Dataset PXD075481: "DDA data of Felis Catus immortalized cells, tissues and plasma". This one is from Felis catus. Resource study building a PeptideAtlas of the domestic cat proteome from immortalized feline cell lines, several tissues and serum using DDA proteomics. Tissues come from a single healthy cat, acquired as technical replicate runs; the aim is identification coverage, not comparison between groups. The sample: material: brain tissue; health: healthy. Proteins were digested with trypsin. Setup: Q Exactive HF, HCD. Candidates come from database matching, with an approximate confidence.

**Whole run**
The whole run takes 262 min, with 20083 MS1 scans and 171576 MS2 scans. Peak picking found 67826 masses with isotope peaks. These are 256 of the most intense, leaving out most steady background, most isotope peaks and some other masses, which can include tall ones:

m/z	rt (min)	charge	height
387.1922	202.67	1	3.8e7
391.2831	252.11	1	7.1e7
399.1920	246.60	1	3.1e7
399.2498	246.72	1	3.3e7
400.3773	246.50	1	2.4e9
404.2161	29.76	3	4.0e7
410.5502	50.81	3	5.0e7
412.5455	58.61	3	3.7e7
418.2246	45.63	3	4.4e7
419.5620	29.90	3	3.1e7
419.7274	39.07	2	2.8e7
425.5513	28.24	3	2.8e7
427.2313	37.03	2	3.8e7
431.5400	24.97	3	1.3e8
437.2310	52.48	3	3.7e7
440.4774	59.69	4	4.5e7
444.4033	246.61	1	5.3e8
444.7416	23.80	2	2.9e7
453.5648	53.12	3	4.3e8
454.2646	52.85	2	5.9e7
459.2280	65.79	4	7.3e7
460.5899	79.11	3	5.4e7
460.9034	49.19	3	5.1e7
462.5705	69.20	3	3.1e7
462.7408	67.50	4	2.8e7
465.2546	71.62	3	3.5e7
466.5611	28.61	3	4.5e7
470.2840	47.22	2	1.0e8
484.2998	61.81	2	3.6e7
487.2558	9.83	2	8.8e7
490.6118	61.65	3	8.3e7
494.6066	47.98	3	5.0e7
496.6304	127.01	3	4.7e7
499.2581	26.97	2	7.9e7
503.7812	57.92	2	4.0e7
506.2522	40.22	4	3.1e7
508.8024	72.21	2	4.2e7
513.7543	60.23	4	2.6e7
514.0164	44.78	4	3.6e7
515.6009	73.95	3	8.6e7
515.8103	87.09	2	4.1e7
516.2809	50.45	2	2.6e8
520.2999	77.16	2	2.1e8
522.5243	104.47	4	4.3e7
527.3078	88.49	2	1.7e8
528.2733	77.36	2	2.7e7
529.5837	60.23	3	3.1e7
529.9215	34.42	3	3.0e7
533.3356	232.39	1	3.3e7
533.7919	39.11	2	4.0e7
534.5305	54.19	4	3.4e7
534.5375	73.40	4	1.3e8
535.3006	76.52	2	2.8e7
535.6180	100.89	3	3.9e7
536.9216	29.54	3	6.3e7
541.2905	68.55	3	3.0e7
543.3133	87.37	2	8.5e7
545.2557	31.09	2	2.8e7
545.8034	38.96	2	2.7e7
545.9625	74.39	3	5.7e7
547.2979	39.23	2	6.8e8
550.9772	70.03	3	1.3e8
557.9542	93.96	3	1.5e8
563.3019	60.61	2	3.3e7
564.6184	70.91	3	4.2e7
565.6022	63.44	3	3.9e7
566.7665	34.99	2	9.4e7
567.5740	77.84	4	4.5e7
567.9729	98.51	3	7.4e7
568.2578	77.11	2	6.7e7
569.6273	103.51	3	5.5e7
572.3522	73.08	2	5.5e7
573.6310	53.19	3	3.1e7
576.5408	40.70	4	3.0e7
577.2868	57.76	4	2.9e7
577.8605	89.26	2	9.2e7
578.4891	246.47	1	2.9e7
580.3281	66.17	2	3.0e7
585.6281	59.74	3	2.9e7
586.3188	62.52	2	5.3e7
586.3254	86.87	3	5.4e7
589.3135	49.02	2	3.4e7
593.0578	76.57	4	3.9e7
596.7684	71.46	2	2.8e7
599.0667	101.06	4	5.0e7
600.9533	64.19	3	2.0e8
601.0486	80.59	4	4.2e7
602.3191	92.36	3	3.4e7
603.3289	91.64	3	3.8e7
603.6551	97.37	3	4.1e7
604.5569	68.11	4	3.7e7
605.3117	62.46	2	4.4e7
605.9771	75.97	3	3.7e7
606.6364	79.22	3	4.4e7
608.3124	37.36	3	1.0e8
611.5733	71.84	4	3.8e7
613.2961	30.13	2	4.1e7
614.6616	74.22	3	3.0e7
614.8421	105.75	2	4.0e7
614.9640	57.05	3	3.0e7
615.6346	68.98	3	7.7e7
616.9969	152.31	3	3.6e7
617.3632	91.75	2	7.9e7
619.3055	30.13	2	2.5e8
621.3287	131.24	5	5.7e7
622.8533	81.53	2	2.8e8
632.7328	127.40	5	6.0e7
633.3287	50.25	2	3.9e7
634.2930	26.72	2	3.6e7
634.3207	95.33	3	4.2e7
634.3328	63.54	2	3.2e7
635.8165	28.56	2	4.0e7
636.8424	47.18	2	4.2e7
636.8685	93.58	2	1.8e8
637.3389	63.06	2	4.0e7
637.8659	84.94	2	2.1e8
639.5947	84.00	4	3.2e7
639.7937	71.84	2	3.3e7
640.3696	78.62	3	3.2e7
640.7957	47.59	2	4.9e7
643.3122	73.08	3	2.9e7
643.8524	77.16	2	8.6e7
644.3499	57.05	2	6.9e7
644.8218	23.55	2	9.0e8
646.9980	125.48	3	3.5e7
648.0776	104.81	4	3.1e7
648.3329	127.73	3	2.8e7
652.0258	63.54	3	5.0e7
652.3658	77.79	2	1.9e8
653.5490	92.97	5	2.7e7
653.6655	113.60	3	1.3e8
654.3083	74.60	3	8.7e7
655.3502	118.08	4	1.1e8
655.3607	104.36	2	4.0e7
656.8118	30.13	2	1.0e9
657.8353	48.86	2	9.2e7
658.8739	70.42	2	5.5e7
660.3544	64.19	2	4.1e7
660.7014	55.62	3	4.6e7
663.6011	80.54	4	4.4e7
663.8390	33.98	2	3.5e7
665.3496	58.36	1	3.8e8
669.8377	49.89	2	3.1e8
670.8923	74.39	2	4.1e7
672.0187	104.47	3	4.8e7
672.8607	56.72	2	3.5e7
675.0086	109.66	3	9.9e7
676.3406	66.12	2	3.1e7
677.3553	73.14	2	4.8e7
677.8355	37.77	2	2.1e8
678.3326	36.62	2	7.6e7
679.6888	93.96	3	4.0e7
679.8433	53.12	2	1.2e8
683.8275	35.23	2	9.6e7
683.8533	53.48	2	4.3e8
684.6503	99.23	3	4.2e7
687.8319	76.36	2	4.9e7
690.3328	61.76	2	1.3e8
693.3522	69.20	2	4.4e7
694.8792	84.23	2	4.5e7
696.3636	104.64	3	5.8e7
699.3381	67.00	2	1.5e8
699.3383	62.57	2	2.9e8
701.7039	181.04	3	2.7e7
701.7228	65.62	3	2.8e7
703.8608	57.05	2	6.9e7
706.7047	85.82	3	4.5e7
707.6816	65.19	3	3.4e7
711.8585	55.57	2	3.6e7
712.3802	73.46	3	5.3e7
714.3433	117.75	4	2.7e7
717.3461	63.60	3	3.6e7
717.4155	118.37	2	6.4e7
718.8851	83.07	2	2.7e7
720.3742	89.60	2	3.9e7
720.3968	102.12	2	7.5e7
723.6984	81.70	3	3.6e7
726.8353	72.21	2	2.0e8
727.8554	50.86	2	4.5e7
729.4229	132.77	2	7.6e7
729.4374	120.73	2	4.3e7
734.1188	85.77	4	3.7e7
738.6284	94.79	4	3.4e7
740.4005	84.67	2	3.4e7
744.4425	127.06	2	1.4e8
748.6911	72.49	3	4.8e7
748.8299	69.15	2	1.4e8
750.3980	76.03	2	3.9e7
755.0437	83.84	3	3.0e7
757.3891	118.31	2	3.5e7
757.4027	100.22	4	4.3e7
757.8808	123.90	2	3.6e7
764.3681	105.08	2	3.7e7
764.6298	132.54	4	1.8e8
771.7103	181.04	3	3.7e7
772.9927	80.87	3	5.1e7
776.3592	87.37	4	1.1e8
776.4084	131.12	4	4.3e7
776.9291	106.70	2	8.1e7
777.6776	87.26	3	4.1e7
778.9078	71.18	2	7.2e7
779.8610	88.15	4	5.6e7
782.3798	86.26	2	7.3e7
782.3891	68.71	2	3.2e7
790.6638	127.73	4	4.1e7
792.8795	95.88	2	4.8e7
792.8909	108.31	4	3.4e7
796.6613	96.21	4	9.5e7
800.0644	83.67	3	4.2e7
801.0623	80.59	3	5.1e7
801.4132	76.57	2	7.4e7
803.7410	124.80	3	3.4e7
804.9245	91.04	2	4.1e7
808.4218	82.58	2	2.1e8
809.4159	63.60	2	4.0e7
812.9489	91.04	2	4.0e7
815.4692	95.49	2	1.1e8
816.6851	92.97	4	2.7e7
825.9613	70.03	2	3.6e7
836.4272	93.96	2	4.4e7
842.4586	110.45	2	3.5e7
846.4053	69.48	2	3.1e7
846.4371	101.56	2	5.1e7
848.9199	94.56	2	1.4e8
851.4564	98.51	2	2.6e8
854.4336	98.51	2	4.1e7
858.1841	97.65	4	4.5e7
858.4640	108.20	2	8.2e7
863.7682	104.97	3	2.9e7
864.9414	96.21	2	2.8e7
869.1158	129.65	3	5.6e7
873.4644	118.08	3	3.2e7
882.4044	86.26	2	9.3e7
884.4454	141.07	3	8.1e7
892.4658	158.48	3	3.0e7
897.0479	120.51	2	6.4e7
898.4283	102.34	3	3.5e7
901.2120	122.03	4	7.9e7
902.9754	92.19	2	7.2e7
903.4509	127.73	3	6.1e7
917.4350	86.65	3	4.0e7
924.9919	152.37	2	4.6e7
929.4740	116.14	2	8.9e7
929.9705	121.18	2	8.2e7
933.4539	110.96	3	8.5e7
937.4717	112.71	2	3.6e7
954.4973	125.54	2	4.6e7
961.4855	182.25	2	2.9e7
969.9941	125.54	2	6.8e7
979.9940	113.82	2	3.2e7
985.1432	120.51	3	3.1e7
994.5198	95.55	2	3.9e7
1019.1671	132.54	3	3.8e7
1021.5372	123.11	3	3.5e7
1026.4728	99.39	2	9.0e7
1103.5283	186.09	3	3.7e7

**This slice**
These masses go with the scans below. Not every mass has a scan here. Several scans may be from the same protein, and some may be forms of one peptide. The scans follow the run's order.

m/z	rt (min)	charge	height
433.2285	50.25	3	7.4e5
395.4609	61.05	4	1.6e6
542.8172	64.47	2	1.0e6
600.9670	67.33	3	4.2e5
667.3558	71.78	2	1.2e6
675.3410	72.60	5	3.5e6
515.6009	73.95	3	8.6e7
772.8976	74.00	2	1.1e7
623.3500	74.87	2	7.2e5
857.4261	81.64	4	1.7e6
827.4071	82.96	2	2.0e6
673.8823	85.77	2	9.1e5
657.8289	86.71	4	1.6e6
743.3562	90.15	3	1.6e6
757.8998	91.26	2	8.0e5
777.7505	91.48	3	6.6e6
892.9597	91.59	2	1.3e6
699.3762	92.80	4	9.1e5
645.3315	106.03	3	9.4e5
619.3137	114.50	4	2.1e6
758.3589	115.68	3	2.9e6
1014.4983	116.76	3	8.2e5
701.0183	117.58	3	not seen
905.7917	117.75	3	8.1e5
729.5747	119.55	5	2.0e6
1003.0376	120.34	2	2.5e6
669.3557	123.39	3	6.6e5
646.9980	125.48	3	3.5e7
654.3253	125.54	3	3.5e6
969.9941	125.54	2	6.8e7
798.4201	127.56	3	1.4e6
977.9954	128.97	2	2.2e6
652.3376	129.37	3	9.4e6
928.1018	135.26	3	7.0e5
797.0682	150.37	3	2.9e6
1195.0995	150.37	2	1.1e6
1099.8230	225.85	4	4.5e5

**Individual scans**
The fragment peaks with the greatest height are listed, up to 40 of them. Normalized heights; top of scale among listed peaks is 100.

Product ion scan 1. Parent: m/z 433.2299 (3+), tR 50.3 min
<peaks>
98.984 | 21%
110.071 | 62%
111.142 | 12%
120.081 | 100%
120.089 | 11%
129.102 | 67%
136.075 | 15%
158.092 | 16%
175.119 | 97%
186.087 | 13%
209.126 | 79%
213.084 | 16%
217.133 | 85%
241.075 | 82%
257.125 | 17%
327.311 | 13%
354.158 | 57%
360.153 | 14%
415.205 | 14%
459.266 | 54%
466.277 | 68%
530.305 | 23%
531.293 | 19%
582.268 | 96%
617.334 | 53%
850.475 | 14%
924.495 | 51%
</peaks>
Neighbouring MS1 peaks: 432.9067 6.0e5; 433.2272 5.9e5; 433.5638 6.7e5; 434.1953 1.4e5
Leading candidate: HCILDVSANAVR - very high, 99%
What each peak is:
175.12,y1
459.27,y4
530.31,y5
617.33,y6
241.08,b2
354.16,b3
582.27,b5
158.09,y1-NH3
186.09,AN internal
257.13,ANA internal
110.07,imm H

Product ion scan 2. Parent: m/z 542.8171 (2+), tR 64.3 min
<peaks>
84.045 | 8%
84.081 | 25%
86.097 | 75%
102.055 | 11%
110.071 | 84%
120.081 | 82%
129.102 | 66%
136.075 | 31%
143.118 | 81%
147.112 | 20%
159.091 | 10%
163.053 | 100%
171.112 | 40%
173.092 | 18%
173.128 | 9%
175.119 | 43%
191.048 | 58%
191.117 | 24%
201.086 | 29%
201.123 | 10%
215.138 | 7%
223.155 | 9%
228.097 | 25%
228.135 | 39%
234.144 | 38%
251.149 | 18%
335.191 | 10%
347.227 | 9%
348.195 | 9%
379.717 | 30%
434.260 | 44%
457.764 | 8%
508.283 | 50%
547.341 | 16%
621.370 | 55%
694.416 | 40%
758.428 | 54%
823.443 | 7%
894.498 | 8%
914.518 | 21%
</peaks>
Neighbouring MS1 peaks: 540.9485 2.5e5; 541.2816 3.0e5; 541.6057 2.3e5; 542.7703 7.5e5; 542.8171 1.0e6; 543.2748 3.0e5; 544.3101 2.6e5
Leading candidate: GLGVHLSFVR - very high, 99%
What each peak is:
175.12,y1
508.28,y4
621.37,y5
758.43,y6
379.72,y6²⁺
914.52,y8
457.76,y8²⁺
171.11,b2
228.14,b3
143.12,a2
173.13,LS-CO internal
201.12,LS internal
223.16,HL-CO internal
251.15,HL internal
86.10,imm L/I
110.07,imm H
120.08,imm F

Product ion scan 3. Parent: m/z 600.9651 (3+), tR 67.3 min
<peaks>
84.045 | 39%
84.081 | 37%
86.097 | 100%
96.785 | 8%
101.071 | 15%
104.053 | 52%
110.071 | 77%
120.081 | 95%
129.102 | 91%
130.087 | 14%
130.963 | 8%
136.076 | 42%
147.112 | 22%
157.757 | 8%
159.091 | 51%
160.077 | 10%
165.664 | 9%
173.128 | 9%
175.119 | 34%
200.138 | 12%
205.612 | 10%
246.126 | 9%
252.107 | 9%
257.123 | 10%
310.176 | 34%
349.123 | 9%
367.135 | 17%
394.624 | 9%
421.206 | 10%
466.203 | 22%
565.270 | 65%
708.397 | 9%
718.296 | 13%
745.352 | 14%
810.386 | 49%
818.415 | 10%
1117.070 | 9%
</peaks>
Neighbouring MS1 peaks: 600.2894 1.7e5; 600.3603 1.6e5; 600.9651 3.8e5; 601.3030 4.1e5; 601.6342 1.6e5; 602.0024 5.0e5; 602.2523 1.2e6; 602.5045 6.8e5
Leading candidate: HNDVVPTMAQGVIEYK - high, 85% or HNDVVPTMAQGVLEYK - very low, 5%
What each peak is for the first candidate:
147.11,y1
310.18,y2
708.40,y6
252.11,b2
367.14,b3
466.20,b4
565.27,b5
129.10,y1-H2O
130.09,y1-NH3
421.21,y3-H2O
349.12,b3-H2O
257.12,AQG internal
84.05,imm E-H2O
84.08,imm K-NH3
86.10,imm L/I
101.07,imm Q
104.05,imm M
110.07,imm H
136.08,imm Y

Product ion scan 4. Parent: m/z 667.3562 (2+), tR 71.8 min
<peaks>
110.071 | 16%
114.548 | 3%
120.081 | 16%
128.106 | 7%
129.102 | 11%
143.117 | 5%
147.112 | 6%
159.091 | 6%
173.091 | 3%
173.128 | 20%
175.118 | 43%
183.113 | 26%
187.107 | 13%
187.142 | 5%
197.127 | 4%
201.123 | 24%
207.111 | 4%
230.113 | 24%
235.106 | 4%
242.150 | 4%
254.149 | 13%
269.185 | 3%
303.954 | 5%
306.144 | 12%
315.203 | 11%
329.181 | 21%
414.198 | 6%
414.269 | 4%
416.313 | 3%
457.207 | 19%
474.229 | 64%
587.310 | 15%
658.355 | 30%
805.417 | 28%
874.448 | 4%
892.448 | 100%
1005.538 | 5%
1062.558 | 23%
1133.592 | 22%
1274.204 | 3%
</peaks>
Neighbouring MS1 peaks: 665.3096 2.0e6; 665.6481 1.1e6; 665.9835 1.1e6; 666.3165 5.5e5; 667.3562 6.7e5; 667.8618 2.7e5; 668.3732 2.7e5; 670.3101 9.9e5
Leading candidate: VTAGISFAIPSDR - very high, 99%
What each peak is:
175.12,y1
474.23,y4
587.31,y5
658.36,y6
805.42,y7
892.45,y8
1005.54,y9
1062.56,y10
1133.59,y11
201.12,b2
329.18,b4
457.21,y4-NH3
874.45,y8-H2O
183.11,b2-H2O
254.15,b3-H2O
173.13,a2
173.09,TA internal
207.11,SF-CO internal
230.11,TAG internal
235.11,SF internal
242.15,AGI internal
306.14,SFA internal
120.08,imm F

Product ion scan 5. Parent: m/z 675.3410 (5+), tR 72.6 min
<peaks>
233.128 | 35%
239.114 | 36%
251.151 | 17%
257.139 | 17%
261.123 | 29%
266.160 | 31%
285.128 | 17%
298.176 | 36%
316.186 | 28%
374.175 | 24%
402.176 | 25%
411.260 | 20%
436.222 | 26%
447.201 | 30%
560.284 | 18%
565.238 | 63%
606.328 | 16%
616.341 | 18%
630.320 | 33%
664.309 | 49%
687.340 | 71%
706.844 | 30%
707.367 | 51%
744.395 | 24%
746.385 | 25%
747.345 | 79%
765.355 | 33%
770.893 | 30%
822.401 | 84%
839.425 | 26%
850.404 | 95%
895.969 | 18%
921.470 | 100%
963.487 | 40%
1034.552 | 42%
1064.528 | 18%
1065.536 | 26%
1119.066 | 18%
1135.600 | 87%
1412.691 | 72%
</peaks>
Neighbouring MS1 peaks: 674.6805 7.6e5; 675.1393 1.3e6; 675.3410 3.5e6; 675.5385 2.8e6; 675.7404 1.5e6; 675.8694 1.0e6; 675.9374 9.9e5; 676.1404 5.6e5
Leading candidate: HTYYVTVEAAPYWLHKPQSHLYGPGETAR isolated at M+1 - very high, 99%
What each peak is:
630.32,y6
687.34,y7
850.40,y8
963.49,y9
1412.69,y13
706.84,y13²⁺
770.89,y14²⁺
839.43,y15²⁺
895.97,y16²⁺
1119.07,y19²⁺
746.39,y19³⁺
239.11,b2
402.18,b3
565.24,b4
664.31,b5
765.36,b6
747.35,b6-H2O
233.13,PY-CO internal
251.15,LH internal
261.12,PY internal
266.16,HK internal
447.20,PYW internal
560.28,PYWL internal

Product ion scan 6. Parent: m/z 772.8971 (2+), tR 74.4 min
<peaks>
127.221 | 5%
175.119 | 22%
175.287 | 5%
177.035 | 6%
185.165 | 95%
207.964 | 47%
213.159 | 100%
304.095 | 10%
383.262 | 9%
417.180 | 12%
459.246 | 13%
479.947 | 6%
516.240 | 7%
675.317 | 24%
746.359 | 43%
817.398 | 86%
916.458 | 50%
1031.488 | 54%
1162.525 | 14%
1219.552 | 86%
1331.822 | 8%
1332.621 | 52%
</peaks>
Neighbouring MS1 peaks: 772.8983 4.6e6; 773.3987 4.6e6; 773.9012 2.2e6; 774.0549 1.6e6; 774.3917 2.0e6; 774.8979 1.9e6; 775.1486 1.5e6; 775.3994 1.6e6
Leading candidate: IVIGMDVAASEFHR - very high, 99%
What each peak is:
175.12,y1
459.25,y3
675.32,y5
746.36,y6
817.40,y7
916.46,y8
1031.49,y9
516.24,y9²⁺
1162.53,y10
1219.55,y11
1332.62,y12
213.16,b2
383.26,b4
185.17,a2
304.10,GMD internal
417.18,IGMD internal

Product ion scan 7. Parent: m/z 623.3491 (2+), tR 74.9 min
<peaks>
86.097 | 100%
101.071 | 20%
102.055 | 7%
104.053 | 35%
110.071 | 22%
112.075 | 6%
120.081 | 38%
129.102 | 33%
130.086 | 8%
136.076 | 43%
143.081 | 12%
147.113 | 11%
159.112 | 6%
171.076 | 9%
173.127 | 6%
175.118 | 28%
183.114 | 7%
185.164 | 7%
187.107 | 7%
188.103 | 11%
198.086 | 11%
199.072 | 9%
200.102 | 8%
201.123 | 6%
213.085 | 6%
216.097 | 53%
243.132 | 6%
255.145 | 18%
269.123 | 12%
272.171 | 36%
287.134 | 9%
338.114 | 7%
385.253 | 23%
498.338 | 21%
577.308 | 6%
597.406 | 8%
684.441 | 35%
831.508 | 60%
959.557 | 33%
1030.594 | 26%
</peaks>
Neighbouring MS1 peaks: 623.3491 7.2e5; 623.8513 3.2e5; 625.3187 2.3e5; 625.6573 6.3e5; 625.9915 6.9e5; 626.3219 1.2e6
Leading candidate: NTAQFSVLLPR - very high, 99%
What each peak is:
175.12,y1
272.17,y2
385.25,y3
498.34,y4
597.41,y5
684.44,y6
831.51,y7
959.56,y8
1030.59,y9
216.10,b2
287.13,b3
255.15,y2-NH3
198.09,b2-H2O
199.07,b2-NH3
269.12,b3-H2O
188.10,a2
159.11,SV-CO internal
187.11,SV internal
200.10,AQ internal
86.10,imm L/I
101.07,imm Q
120.08,imm F

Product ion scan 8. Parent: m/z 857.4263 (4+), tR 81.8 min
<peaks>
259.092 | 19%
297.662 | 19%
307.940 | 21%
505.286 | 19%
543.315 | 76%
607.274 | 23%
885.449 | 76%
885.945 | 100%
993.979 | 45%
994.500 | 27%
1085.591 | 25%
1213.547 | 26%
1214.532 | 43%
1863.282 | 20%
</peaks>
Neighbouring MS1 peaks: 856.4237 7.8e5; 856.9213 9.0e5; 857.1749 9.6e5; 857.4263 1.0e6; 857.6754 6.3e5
Leading candidate: LPHNATTGYEELLSEGGPAEASDGTGALQGGLRR isolated at M+2 - low, 55% or none of these - low, 45%
What each peak is:
543.32,y11²⁺
885.45,y19²⁺
1213.55,b11
607.27,b11²⁺
885.95,y19²⁺ isotope

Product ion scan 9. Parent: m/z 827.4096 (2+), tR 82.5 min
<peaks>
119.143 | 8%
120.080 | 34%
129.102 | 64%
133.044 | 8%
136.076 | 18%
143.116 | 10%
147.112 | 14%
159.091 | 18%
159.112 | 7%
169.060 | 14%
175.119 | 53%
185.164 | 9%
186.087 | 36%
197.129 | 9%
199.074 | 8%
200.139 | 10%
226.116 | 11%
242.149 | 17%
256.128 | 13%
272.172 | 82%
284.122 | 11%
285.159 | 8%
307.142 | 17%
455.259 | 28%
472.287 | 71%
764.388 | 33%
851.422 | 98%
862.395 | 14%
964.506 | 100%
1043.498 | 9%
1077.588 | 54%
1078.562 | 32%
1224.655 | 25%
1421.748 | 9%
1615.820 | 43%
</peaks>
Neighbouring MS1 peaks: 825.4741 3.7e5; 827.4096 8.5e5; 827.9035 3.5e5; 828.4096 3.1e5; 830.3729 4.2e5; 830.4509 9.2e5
Leading candidate: GQEDFILSYEPVTR - very high, 99%
What each peak is:
175.12,y1
472.29,y4
764.39,y6
851.42,y7
964.51,y8
1077.59,y9
1224.66,y10
186.09,b2
455.26,y4-NH3
169.06,b2-NH3
197.13,PV internal
120.08,imm F
136.08,imm Y

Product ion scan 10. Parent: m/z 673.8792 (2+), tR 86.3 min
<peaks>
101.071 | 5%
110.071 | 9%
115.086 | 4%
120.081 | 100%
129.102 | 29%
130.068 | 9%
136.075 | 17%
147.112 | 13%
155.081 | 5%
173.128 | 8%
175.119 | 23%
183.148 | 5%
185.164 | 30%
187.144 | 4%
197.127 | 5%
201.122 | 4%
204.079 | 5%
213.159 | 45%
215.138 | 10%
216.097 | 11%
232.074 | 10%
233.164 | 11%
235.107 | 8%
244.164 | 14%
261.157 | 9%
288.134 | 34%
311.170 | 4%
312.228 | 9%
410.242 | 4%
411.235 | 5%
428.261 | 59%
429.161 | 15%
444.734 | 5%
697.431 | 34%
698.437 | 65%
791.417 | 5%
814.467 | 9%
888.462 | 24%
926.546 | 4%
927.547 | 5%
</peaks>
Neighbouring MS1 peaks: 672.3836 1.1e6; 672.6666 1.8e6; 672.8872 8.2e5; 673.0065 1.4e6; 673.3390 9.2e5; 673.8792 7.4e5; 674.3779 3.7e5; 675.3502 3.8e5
Leading candidate: LVVFPTDDISLK - high, 90%
What each peak is:
147.11,y1
791.42,y7
888.46,y8
444.73,y8²⁺
213.16,b2
312.23,b3
129.10,y1-H2O
185.16,a2
429.16,PTDD internal
120.08,imm F

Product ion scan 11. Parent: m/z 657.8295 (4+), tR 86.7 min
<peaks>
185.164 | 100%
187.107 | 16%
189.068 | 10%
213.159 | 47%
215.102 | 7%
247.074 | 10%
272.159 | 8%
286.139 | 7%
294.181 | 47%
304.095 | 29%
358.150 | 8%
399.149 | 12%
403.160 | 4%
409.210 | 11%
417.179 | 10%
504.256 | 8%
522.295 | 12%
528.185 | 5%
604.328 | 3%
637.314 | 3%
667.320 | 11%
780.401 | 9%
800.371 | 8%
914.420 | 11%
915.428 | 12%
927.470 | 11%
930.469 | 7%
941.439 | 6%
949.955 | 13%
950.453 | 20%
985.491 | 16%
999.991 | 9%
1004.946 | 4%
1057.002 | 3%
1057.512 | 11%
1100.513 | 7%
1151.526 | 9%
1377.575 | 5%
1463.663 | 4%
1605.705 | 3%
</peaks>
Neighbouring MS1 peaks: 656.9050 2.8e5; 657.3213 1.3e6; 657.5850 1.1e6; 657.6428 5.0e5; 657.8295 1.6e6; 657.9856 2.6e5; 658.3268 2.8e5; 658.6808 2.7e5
Leading candidate: IVIGMDVAASEFHRDGKYDLDFK isolated at M+2 - very high, 99%
What each peak is:
294.18,y2
409.21,y3
522.30,y4
637.31,y5
800.37,y6
985.49,y8
1100.51,y9
914.42,y15²⁺
949.96,y16²⁺
1057.00,y18²⁺
213.16,b2
941.44,y16-NH3²⁺
185.16,a2
187.11,DV-CO internal
189.07,GM internal
215.10,DV internal
247.07,MD internal
286.14,DVA internal
304.10,GMD internal
403.16,GMDV internal
417.18,IGMD internal
950.45,y16²⁺ isotope
1057.51,y18²⁺ isotope

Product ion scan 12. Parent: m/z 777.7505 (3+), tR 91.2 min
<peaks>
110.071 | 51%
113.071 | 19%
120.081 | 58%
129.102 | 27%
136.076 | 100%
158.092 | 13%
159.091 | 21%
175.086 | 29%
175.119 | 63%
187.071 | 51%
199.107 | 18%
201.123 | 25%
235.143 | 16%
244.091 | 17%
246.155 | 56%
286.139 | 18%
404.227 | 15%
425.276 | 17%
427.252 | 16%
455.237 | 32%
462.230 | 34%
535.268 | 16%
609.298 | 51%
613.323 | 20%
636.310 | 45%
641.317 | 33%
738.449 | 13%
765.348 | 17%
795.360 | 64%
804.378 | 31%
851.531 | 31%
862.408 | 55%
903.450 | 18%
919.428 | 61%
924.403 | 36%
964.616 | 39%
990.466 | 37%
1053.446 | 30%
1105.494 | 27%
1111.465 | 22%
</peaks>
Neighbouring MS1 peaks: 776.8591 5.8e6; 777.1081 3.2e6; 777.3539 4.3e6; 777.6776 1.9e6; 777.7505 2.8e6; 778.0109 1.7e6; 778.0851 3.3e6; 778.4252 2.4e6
Leading candidate: KIGQPTLLLYVDAGPETMTQR - very high, 99%
What each peak is:
175.12,y1
404.23,y3
535.27,y4
636.31,y5
765.35,y6
862.41,y7
919.43,y8
990.47,y9
1105.49,y10
738.45,b7
851.53,b8
964.62,b9
158.09,y1-NH3
244.09,DAG internal
286.14,VDA internal
425.28,PTLL internal
136.08,imm Y
Likely co-fragmented peptide: AFVHWYVGEGMEEGEFSEAR [z=3] - y2 246.16, b4 455.24, y4 462.23, y5 609.30, b5 641.32, y7 795.36, b6 804.38, b7 903.45, y8 924.40, y9 1053.45

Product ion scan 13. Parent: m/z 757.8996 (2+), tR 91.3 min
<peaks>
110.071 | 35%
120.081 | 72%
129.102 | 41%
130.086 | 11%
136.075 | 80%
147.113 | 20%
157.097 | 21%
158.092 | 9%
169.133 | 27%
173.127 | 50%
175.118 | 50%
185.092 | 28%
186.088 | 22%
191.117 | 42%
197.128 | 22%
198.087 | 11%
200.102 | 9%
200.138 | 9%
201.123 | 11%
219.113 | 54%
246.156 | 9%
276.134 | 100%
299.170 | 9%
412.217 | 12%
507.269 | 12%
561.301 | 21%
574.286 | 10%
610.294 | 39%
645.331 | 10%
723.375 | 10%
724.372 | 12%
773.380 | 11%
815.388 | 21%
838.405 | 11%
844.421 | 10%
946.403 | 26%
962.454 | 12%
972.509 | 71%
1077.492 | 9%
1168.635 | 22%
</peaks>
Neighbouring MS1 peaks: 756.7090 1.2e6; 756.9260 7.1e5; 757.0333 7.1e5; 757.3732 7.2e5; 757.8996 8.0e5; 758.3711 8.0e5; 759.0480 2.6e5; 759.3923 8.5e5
Leading candidate: AFGAPVPSVQWLDK - high, 90%
What each peak is:
147.11,y1
561.30,y4
972.51,y8
1168.64,y10
219.11,b2
276.13,b3
129.10,y1-H2O
130.09,y1-NH3
191.12,a2
412.22,PSVQ internal
120.08,imm F

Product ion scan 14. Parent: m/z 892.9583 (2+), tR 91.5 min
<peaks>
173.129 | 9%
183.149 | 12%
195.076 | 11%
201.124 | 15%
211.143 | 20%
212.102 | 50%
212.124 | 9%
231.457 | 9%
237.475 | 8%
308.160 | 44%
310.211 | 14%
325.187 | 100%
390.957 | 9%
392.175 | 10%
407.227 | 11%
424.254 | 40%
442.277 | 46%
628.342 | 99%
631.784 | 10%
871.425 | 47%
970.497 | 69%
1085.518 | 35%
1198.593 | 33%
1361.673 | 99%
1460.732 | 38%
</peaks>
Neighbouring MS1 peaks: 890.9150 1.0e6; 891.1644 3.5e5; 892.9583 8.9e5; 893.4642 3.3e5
Leading candidate: NPLVYLDVGADGEPLGR - very high, 99%
What each peak is:
442.28,y4
628.34,y6
871.43,y9
970.50,y10
1085.52,y11
1198.59,y12
1361.67,y13
1460.73,y14
212.10,b2
325.19,b3
424.25,b4
195.08,b2-NH3
308.16,b3-NH3
407.23,b4-NH3
183.15,PL-CO internal
211.14,PL internal
310.21,PLV internal

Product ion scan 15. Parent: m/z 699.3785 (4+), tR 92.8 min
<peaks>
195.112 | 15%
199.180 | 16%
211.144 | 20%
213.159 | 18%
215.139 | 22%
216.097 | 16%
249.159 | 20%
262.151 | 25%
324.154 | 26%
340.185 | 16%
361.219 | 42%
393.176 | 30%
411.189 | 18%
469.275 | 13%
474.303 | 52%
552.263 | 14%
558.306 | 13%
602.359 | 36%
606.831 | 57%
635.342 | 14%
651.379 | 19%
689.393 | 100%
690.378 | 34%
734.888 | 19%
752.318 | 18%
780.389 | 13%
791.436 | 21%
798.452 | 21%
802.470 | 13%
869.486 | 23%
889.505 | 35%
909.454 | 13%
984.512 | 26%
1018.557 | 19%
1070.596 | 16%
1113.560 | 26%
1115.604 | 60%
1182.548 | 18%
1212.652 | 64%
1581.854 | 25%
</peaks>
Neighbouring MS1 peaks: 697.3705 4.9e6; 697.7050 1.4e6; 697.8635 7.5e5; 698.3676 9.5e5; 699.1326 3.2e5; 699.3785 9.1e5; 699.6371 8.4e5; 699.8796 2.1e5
Leading candidate: KKPDPLEIGYQAQLPPESLSQLVSR isolated at M+1 - very high, 99%
What each peak is:
262.15,y2
361.22,y3
474.30,y4
602.36,y5
689.39,y6
802.47,y7
889.51,y8
1018.56,y9
1115.60,y10
558.31,y10²⁺
1212.65,y11
606.83,y11²⁺
469.28,b4
635.34,b11²⁺
734.89,b13²⁺
1581.85,b14
791.44,b14²⁺
195.11,PP internal
211.14,PL internal
213.16,LV internal
216.10,SQ internal
324.15,PPE internal
340.19,PLE internal
411.19,PPES internal
552.26,PDPLE internal

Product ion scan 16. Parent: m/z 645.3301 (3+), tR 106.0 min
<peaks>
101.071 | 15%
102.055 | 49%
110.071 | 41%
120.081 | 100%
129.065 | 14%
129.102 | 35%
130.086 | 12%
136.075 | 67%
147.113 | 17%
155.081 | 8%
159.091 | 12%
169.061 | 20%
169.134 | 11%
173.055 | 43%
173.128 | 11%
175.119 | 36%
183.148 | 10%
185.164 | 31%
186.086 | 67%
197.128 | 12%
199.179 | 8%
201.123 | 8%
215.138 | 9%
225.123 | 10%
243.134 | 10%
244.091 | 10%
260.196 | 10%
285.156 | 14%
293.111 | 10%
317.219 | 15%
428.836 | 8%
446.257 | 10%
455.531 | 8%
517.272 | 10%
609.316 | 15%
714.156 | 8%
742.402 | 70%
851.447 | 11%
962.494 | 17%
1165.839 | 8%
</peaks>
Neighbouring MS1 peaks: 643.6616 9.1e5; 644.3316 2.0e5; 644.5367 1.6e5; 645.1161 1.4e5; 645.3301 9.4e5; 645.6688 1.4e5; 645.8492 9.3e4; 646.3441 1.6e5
Leading candidate: GQVLNSNELQELYEGLK - very high, 99%
What each peak is:
147.11,y1
260.20,y2
317.22,y3
446.26,y4
609.32,y5
851.45,y7
186.09,b2
285.16,b3
129.10,y1-H2O
130.09,y1-NH3
962.49,y8-NH3
169.06,b2-NH3
101.07,imm Q
102.06,imm E
136.08,imm Y

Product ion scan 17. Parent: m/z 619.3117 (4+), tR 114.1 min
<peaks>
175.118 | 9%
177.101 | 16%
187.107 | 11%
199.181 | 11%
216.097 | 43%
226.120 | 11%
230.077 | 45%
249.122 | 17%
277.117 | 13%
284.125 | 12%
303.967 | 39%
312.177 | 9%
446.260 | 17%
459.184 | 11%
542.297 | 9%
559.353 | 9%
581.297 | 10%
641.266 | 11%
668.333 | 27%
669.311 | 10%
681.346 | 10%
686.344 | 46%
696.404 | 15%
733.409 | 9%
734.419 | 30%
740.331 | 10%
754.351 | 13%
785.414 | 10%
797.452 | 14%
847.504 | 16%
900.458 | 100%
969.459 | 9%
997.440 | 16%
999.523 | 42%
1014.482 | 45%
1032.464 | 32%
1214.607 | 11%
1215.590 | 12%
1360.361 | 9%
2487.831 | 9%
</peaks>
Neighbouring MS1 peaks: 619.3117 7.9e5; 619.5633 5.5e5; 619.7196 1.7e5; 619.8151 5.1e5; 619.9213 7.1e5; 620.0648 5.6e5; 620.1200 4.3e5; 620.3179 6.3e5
Leading candidate: KVNAEGSVDNVFSQVCTHLDALK - very high, 99%
What each peak is:
446.26,y4
559.35,y5
696.40,y6
797.45,y7
999.52,y9
1214.61,y11
681.35,y12²⁺
542.30,b5
686.34,b7
785.41,b8
1014.48,b10
581.30,b6-H2O
668.33,b7-H2O
669.31,b7-NH3
187.11,SV internal
216.10,SQ internal
230.08,DN internal

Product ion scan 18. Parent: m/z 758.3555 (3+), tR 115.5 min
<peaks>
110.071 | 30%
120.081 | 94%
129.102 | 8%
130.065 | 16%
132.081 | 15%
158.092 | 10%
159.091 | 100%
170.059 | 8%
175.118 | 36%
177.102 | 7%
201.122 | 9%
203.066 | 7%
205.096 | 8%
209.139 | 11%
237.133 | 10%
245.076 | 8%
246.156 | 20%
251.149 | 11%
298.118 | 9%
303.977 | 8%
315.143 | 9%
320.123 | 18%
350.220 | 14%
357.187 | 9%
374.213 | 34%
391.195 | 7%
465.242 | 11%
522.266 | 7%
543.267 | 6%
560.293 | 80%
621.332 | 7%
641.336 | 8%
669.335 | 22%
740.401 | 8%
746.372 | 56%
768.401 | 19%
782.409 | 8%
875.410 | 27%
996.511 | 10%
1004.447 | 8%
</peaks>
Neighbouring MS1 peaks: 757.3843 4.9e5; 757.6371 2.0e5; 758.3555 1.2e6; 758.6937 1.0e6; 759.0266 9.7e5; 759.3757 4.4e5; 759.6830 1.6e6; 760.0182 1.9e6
Leading candidate: FGDVLHVLDASDEEWWQAR - very high, 99%
What each peak is:
175.12,y1
246.16,y2
374.21,y3
560.29,y4
746.37,y5
875.41,y6
1004.45,y7
205.10,b2
320.12,b3
669.34,b6
768.40,b7
996.51,b9
158.09,y1-NH3
357.19,y3-NH3
543.27,y4-NH3
177.10,a2
641.34,a6
203.07,SD internal
209.14,HV-CO internal
237.13,HV internal
245.08,DE internal
251.15,LH internal
315.14,WQ internal
350.22,VLH internal
465.24,DVLH internal
110.07,imm H
120.08,imm F
159.09,imm W

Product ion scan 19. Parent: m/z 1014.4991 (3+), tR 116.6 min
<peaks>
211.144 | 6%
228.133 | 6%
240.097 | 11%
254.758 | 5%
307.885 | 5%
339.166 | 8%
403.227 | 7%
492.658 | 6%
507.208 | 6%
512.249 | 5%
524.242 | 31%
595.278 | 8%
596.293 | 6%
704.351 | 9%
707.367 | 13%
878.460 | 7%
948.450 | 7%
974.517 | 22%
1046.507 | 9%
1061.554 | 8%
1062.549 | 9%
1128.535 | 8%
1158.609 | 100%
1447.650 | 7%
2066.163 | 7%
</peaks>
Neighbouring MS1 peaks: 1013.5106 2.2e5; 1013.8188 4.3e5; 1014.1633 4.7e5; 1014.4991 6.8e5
Leading candidate: FSPIEEAKDVESDLASYPSPAVSSSLASR isolated at M+2 - low, 60% or none of these - low, 40%
What each peak is:
707.37,y7
974.52,y10
1061.55,y11
1158.61,y12
1447.65,b13
211.14,PI internal
1062.55,y11 isotope

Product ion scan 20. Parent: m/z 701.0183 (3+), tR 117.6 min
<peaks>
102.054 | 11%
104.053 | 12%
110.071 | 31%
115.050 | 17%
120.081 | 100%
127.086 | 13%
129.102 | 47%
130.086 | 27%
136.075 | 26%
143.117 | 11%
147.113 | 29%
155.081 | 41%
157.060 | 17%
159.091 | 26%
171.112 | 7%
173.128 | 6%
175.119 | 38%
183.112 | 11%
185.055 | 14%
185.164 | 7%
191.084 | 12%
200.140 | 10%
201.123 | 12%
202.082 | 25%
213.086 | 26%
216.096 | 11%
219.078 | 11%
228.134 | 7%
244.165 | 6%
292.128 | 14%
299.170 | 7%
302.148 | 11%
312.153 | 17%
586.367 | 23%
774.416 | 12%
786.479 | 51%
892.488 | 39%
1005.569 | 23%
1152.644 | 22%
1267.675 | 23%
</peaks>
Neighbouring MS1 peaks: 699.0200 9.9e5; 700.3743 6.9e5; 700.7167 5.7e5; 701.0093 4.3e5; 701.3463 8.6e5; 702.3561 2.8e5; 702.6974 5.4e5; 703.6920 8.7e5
Leading candidate: SNPGFSMLDFLSERPYIK - high, 90%
What each peak is:
147.11,y1
892.49,y7
1005.57,y8
1152.64,y9
1267.68,y10
202.08,b2
129.10,y1-H2O
130.09,y1-NH3
185.06,b2-NH3
127.09,PG-CO internal
155.08,PG internal
173.13,LS-CO internal
183.11,LS-H2O internal
191.08,SM-CO internal
201.12,LS internal
219.08,SM internal
292.13,GFS internal
302.15,PGF internal
102.05,imm E
104.05,imm M
120.08,imm F
136.08,imm Y

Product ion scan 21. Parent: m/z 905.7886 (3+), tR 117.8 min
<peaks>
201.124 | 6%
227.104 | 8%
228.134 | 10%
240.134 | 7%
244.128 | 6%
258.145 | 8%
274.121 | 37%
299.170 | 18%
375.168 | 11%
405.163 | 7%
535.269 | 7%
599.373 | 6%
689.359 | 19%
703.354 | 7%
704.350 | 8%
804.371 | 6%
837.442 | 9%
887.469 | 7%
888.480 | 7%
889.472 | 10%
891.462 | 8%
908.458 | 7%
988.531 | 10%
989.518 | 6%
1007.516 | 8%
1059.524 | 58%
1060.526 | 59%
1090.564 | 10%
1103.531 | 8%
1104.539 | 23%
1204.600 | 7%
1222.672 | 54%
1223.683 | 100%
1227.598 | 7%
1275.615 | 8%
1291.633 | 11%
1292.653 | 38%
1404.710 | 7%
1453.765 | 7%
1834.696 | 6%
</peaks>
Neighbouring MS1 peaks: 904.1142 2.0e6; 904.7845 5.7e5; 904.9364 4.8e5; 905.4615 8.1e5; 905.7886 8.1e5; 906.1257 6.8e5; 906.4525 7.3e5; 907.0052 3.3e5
Leading candidate: APSAGADGPLAVYGWGALPAENISLC[+57.0215]R isolated at M+2 - low, 60% or none of these - low, 40%
What each peak is:
535.27,y4
1059.52,y9
908.46,b11
1007.52,b12
1227.60,b14
989.52,b12-H2O
228.13,a3
1060.53,y9 isotope

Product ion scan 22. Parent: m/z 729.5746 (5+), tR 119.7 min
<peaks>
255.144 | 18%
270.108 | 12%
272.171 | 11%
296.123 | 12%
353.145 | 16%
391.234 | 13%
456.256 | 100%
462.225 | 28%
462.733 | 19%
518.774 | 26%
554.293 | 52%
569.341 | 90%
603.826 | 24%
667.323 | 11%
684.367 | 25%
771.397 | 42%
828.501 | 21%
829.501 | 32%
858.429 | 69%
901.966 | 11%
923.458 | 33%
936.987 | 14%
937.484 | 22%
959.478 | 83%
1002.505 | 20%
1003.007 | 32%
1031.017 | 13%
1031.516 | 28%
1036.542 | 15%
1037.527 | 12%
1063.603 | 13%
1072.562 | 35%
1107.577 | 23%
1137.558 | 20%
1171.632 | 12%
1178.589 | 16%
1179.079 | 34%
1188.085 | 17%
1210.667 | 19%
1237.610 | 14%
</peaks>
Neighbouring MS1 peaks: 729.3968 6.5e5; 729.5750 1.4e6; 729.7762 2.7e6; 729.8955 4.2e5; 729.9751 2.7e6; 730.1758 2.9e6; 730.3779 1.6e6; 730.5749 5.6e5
Leading candidate: KIHSQEEALAVMDVLHAMGPDTVVITSSDLPSPR - high, 90%
What each peak is:
272.17,y2
456.26,y4
569.34,y5
684.37,y6
771.40,y7
858.43,y8
959.48,y9
1072.56,y10
1171.63,y11
923.46,b8
1036.54,b9
518.77,b9²⁺
1107.58,b10
554.29,b10²⁺
603.83,b11²⁺
936.99,b17²⁺
1002.51,b18²⁺
1031.02,b19²⁺
255.14,y2-NH3
270.11,GPD internal
937.48,b17²⁺ isotope
1003.01,b18²⁺ isotope
1031.52,b19²⁺ isotope

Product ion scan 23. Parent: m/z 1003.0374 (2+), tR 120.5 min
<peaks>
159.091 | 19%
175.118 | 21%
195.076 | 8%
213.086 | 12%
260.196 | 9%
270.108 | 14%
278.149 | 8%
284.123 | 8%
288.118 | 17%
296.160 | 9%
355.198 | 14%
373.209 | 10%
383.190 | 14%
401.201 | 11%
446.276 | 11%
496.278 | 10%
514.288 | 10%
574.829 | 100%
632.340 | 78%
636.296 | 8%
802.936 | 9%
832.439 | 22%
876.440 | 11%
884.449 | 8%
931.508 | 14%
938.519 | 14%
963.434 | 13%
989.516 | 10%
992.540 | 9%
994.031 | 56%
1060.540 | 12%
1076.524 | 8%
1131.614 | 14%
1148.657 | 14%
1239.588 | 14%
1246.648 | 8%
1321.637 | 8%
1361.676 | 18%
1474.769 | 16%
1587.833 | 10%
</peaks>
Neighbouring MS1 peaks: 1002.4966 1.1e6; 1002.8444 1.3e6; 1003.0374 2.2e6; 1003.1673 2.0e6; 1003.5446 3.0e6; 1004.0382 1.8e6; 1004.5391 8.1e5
Leading candidate: ETGLLLDDSLVSLFGNRR - high, 90%
What each peak is:
175.12,y1
1148.66,y10
574.83,y10²⁺
632.34,y11²⁺
802.94,y14²⁺
938.52,y17²⁺
288.12,b3
401.20,b4
514.29,b5
832.44,y7-NH3
931.51,y8-NH3
1131.61,y10-NH3
1246.65,y11-NH3
1361.68,y12-NH3
1474.77,y13-NH3
1587.83,y14-NH3
213.09,b2-H2O
270.11,b3-H2O
383.19,b4-H2O
496.28,b5-H2O
373.21,a4
994.03,precursor-H2O²⁺
Likely co-fragmented peptide: KSDLFQEDLYPPTAGPDAALTAEEWLK [z=3] - y2 260.20, y3 446.28, y7 876.44, b8 963.43, b9 1076.52, b10 1239.59

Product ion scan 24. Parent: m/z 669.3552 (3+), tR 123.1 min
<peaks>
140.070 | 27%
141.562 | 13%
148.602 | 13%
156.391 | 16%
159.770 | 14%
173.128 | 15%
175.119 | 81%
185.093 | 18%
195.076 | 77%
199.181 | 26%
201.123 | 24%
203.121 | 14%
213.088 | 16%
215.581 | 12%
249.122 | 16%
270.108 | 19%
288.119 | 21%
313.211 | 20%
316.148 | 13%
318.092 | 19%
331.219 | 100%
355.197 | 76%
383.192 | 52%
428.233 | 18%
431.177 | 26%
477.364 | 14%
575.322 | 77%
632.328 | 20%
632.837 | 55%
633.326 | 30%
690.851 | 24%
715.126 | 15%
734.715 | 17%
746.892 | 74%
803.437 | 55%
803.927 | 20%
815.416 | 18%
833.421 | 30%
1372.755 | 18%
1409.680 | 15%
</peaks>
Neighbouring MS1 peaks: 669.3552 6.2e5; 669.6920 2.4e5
Against scan 23, this peptide measures about 0.98 Da heavier. The peaks in common include scan 23's b3 and y1. Shifted by that mass, divided by the ion's charge: scan 23's y10²⁺ to 575.32, y11²⁺ to 632.84, y14²⁺ to 803.44.
Leading candidate: ETGLLLDDSLVSLFGN[+0.9840]RR - high, 90%
What each peak is:
175.12,y1
331.22,y2
575.32,y10²⁺
632.84,y11²⁺
746.89,y13²⁺
803.44,y14²⁺
288.12,b3
313.21,y2-H2O
428.23,y3-H2O
833.42,y7-NH3
213.09,b2-H2O
270.11,b3-H2O
383.19,b4-H2O
173.13,SL-CO internal
201.12,SL internal
316.15,DSL internal
318.09,DDS internal
431.18,LDDS internal

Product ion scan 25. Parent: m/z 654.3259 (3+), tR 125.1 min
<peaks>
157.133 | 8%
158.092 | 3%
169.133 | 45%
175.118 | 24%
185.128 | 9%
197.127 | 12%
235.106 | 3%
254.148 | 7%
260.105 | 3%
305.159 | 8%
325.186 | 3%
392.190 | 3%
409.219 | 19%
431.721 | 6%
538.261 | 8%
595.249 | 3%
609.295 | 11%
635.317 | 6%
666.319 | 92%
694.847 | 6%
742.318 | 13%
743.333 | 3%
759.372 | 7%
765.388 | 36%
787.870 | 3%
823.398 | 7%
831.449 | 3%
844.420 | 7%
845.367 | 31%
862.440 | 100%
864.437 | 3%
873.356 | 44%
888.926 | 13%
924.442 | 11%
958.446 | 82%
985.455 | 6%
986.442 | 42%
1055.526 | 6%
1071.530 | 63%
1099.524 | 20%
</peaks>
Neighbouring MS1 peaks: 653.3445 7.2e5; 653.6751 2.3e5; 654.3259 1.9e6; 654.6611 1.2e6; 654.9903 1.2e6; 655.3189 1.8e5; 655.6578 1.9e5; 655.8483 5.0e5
Leading candidate: LAMQEFMILPVGAESFR with a sodium ion in place of a proton (+21.982 Da) (unlocalised) - high, 90%
What each peak is:
175.12,y1
409.22,y3
538.26,y4
609.30,y5
666.32,y6
765.39,y7
862.44,y8
431.72,y8²⁺
759.37,y13²⁺
823.40,y14²⁺
888.93,y15²⁺
924.44,y16²⁺
185.13,b2
595.25,b5
742.32,b6
873.36,b7
986.44,b8
1099.52,b9
158.09,y1-NH3
392.19,y3-NH3
844.42,y8-H2O
157.13,a2
845.37,a7
958.45,a8
1071.53,a9
169.13,PV-CO internal
197.13,PV internal
235.11,SF internal
254.15,PVG internal
260.11,MQ internal
325.19,PVGA internal

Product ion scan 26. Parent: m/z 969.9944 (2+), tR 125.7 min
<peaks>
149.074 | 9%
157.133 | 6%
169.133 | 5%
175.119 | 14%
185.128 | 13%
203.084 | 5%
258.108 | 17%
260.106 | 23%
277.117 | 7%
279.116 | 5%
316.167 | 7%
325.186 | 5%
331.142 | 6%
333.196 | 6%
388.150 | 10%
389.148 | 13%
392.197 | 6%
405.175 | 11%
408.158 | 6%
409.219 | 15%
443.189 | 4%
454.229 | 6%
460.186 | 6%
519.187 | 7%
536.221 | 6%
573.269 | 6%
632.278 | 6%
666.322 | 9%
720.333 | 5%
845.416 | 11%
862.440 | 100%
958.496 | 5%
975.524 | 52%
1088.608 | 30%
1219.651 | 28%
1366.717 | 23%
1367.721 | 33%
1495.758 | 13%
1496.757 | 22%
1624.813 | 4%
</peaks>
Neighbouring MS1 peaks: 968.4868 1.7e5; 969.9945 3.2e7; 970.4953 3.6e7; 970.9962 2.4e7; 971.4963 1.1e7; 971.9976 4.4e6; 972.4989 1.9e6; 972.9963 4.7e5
Against scan 25, this peptide measures about 21.98 Da lighter. Recurring here: scan 25's b2, y1, y3, y6 and y8. Moved by the same mass: scan 25's b5 to 573.27, b6 to 720.33.
Leading candidate: LAMQEFMILPVGAESFR - very high, 99%
What each peak is:
175.12,y1
409.22,y3
666.32,y6
862.44,y8
975.52,y9
1088.61,y10
1219.65,y11
1366.72,y12
1495.76,y13
185.13,b2
316.17,b3
573.27,b5
720.33,b6
845.42,y8-NH3
958.50,y9-NH3
157.13,a2
203.08,AM internal
258.11,QE internal
260.11,MQ internal
277.12,EF internal
279.12,FM internal
325.19,PVGA internal
331.14,AMQ internal
389.15,MQE internal
392.20,FMI internal
405.18,QEF internal
408.16,EFM internal
454.23,PVGAE internal
460.19,AMQE internal
1367.72,y12 isotope
1496.76,y13 isotope

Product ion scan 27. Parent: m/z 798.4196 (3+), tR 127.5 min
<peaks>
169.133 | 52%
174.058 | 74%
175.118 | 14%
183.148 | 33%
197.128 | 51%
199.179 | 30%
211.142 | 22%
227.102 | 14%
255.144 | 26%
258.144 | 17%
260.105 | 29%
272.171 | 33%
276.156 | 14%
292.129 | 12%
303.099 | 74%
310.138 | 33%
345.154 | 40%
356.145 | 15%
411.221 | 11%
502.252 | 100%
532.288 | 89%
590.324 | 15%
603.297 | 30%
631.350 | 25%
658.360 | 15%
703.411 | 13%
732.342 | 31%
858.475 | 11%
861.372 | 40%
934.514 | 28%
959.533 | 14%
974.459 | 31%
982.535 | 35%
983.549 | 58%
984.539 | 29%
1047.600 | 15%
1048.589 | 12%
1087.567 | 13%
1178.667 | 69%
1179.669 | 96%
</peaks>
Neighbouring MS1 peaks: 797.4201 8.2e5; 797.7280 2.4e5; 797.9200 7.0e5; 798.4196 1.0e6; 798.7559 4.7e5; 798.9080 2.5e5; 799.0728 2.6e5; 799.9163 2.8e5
Leading candidate: ICKPLHELIMQLLEETPEEK - very high, 99%
What each peak is:
276.16,y2
502.25,y4
603.30,y5
732.34,y6
861.37,y7
974.46,y8
1087.57,y9
411.22,b7²⁺
934.51,b8
1047.60,b9
258.14,y2-H2O
356.15,PEE internal
703.41,PLHELI internal

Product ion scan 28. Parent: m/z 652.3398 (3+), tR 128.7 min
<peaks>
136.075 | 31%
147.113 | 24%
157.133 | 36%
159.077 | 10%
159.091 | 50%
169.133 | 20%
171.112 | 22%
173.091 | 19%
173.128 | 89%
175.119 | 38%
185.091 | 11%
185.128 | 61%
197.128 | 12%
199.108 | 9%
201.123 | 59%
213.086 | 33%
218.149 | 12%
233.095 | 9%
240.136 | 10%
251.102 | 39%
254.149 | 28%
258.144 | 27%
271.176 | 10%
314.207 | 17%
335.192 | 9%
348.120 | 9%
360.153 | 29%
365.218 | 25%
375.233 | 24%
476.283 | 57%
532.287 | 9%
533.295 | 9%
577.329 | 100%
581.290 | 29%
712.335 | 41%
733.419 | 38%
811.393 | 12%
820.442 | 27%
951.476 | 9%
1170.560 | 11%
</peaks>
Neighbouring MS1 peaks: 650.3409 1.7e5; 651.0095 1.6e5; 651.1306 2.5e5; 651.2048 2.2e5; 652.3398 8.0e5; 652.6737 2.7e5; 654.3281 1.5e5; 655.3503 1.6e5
Leading candidate: SLLASLAEPDFVMTDFAK - very high, 99%
What each peak is:
147.11,y1
218.15,y2
365.22,y3
581.29,y5
712.34,y6
811.39,y7
1170.56,y10
201.12,b2
314.21,b3
173.13,a2
348.12,MTD internal
360.15,PDF internal

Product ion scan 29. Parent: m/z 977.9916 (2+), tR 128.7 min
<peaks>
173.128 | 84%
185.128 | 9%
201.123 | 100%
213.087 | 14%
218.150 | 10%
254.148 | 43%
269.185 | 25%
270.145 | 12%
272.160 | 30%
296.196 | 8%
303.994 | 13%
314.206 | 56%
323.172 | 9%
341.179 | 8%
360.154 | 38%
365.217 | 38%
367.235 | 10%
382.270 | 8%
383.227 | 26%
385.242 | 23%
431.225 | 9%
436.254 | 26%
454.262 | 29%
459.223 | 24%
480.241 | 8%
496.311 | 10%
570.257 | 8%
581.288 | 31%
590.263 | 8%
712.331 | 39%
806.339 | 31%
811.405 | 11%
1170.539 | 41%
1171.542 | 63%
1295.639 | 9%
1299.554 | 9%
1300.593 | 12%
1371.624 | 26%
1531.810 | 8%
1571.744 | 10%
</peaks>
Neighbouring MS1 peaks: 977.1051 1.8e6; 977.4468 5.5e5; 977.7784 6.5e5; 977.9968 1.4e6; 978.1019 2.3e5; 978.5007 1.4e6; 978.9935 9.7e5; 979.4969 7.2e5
The same neutral mass as scan 28, in a different charge state and at about the same time. Recurring here: scan 28's b2, b3, y2, y3, y5, y6, y7 and y10.
Leading candidate: SLLASLAEPDFVMTDFAK - very high, 99%
What each peak is:
218.15,y2
365.22,y3
480.24,y4
581.29,y5
712.33,y6
811.41,y7
1170.54,y10
201.12,b2
314.21,b3
385.24,b4
296.20,b3-H2O
367.24,b4-H2O
454.26,b5-H2O
173.13,a2
185.13,LA internal
213.09,PD internal
254.15,LAS-H2O internal
272.16,LAS internal
360.15,PDF internal
459.22,PDFV internal
590.26,PDFVM internal

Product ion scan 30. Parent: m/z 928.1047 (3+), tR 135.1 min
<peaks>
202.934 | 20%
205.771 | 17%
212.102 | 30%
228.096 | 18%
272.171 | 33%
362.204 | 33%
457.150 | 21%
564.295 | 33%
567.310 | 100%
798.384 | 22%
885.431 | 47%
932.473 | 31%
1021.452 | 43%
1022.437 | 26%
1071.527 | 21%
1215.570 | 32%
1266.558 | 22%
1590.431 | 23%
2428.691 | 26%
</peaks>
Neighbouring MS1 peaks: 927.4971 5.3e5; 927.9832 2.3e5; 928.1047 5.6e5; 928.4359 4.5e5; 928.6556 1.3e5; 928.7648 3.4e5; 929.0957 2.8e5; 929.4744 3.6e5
Leading candidate: REDDFLSSAVSSLC[+57.0215]SGWSSFTTGASK - high, 90%
What each peak is:
362.20,y4
564.30,y6
798.38,y8
885.43,y9
1071.53,y10
1215.57,y12
1021.45,b9
1266.56,b24-NH3²⁺

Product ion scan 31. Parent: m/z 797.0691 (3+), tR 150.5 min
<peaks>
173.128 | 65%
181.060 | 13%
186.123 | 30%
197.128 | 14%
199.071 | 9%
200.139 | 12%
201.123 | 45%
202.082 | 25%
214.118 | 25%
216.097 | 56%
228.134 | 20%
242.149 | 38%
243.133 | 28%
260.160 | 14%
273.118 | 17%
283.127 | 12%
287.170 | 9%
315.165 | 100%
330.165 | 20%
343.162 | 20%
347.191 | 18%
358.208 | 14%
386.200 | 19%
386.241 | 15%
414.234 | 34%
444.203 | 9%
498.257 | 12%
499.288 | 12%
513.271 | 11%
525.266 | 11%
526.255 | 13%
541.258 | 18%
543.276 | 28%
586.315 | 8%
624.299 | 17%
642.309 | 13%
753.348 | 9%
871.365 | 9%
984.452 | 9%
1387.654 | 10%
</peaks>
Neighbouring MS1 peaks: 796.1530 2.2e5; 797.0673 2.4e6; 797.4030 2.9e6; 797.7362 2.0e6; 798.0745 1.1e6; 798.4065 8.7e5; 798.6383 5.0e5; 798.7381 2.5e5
Leading candidate: SLNVEPDGTGLTC[+57.0215]SLASNIISQL - high, 90%
What each peak is:
260.16,y2
347.19,y3
201.12,b2
315.17,b3
414.23,b4
543.28,b5
242.15,y2-H2O
243.13,y2-NH3
330.17,y3-NH3
525.27,b5-H2O
526.26,b5-NH3
173.13,a2
287.17,a3
386.24,a4
186.12,NV-CO internal
200.14,LN-CO internal
202.08,SN internal
214.12,NV internal
216.10,SQ internal
228.13,LN internal
273.12,ASN internal
343.16,NVE internal
386.20,LASN internal
541.26,PDGTGL internal

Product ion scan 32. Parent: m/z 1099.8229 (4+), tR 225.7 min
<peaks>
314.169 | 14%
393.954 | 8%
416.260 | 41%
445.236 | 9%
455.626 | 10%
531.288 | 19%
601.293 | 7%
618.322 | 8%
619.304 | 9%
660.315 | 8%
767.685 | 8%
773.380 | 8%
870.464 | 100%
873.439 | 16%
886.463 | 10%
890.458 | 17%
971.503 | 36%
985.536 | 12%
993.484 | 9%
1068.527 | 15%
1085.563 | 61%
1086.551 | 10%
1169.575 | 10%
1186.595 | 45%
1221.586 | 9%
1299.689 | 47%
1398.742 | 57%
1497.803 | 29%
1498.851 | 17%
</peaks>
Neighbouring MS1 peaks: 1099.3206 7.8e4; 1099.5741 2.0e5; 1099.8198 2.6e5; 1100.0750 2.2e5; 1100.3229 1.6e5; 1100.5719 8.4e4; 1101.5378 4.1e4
Leading candidate: LAELNSYVPVSAYTGPLVEDFLSGFQVVVLTNTPLEDQLR isolated at M+2 - moderate, 80% or LAELNSYVPVSAYTGPLVEDFLSGFQ[+0.9840]VVVLTNTPLEDQLR isolated at M+1 - very low, 10%
What each peak is for the first candidate:
416.26,y3
531.29,y4
870.46,y7
971.50,y8
1085.56,y9
1186.60,y10
1299.69,y11
1398.74,y12
1497.80,y13
314.17,b3
890.46,b8
1068.53,y9-NH3
1169.58,y10-NH3
773.38,b7-H2O
873.44,b8-NH3
619.30,PVSAYT internal

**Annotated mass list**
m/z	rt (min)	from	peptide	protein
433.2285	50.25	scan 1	HCILDVSANAVR	Discs large MAGUK scaffold protein 4 (A0ABI7XN48)
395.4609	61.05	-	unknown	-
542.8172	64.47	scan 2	GLGVHLSFVR	ARFGAP1
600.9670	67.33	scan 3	HNDVVPTMAQGVIEYK	PDK3
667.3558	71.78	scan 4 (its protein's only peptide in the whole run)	VTAGISFAIPSDR	HTRA2 (rests on one peptide)
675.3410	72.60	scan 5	HTYYVTVEAAPYWLHKPQSHLYGPGETAR isolated at M+1	L1CAM
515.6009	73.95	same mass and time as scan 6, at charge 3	IVIGMDVAASEFHR	ENO2
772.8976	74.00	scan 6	IVIGMDVAASEFHR	ENO2
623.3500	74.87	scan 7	NTAQFSVLLPR	MTAP
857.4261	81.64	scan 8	LPHNATTGYEELLSEGGPAEASDGTGALQGGLRR isolated at M+2 (uncertain)	BSN, if the peptide is right
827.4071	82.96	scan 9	GQEDFILSYEPVTR	DLG2
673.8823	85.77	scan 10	LVVFPTDDISLK	L1CAM
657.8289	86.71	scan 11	IVIGMDVAASEFHRDGKYDLDFK isolated at M+2	ENO2
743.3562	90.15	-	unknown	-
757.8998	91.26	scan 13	AFGAPVPSVQWLDK	L1CAM
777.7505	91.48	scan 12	KIGQPTLLLYVDAGPETMTQR	AK1
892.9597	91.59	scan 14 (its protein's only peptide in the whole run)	NPLVYLDVGADGEPLGR	PPIF (rests on one peptide)
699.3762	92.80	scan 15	KKPDPLEIGYQAQLPPESLSQLVSR isolated at M+1	BSN
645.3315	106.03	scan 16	GQVLNSNELQELYEGLK	PDXK
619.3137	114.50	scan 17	KVNAEGSVDNVFSQVCTHLDALK	AK1
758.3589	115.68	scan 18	FGDVLHVLDASDEEWWQAR	Discs large MAGUK scaffold protein 4 (A0ABI7XN48)
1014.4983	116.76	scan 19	FSPIEEAKDVESDLASYPSPAVSSSLASR isolated at M+2 (uncertain)	BSN, if the peptide is right
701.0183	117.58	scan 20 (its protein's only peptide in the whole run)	SNPGFSMLDFLSERPYIK	APMAP (rests on one peptide)
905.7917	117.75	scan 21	APSAGADGPLAVYGWGALPAENISLC[+57.0215]R isolated at M+2 (uncertain)	BSN, if the peptide is right
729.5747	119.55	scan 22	KIHSQEEALAVMDVLHAMGPDTVVITSSDLPSPR	PDXK
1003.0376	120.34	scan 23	ETGLLLDDSLVSLFGNRR	Peroxiredoxin-5 (A0ABI7YRC6)
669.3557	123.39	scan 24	ETGLLLDDSLVSLFGN[+0.9840]RR	Peroxiredoxin-5 (A0ABI7YRC6)
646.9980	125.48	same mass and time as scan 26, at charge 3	LAMQEFMILPVGAESFR	ENO2
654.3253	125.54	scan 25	LAMQEFMILPVGAESFR, carrying a sodium ion in place of a proton (+21.982 Da) at an undetermined site	ENO2
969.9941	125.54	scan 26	LAMQEFMILPVGAESFR	ENO2
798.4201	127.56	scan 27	ICKPLHELIMQLLEETPEEK	PAFAH1B2
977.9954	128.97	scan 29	SLLASLAEPDFVMTDFAK	UBA1
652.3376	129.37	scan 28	SLLASLAEPDFVMTDFAK	UBA1
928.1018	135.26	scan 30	REDDFLSSAVSSLC[+57.0215]SGWSSFTTGASK	ARFGAP1
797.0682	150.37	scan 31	SLNVEPDGTGLTC[+57.0215]SLASNIISQL	Peroxiredoxin-5 (A0ABI7YRC6)
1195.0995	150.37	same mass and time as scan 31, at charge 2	SLNVEPDGTGLTC[+57.0215]SLASNIISQL	Peroxiredoxin-5 (A0ABI7YRC6)
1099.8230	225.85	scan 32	LAELNSYVPVSAYTGPLVEDFLSGFQVVVLTNTPLEDQLR isolated at M+2 (uncertain)	UBA1

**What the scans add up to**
- Scans 1 and 18: 2 peptides of Discs large MAGUK scaffold protein 4 (A0ABI7XN48). These scans cover residues 526-544 and 695-706 of its 794 residues.
- Scans 2 and 30: 2 peptides of Arf-GAP domain-containing protein (ARFGAP1, A0ABI7WFX5). These scans cover residues 51-60 and 195-220 of its 424 residues.
- Scans 5, 10 and 13: 3 peptides of L1 cell adhesion molecule (L1CAM, A0ABI7VRW1). These scans cover residues 284-295, 562-590 and 689-702 of its 1495 residues.
- Scans 6, 11, 25 and 26: 3 peptides of phosphopyruvate hydratase (ENO2, A0ABI7YLD6). These scans cover residues 196-212 and 273-295 of its 467 residues.
- Scans 12 and 17: 2 peptides of Adenylate kinase isoenzyme 1 (AK1, A0ABI8ALV9). These scans cover residues 143-163 and 207-229 of its 229 residues.
- Scans 16 and 22: 2 peptides of Pyridoxal kinase (PDXK, A0ABI7XNQ4). These scans cover residues 54-70 and 161-194 of its 312 residues.
- Scans 23, 24 and 31: 2 peptides of Peroxiredoxin-5 (A0ABI7YRC6). These scans cover residues 106-123 and 138-160 of its 160 residues.
- Scans 28, 29 and 32: 2 peptides of Ubiquitin-like modifier-activating enzyme 1 (UBA1, A0ABI7WAR7). These scans cover residues 149-188 and 319-336 of its 1072 residues.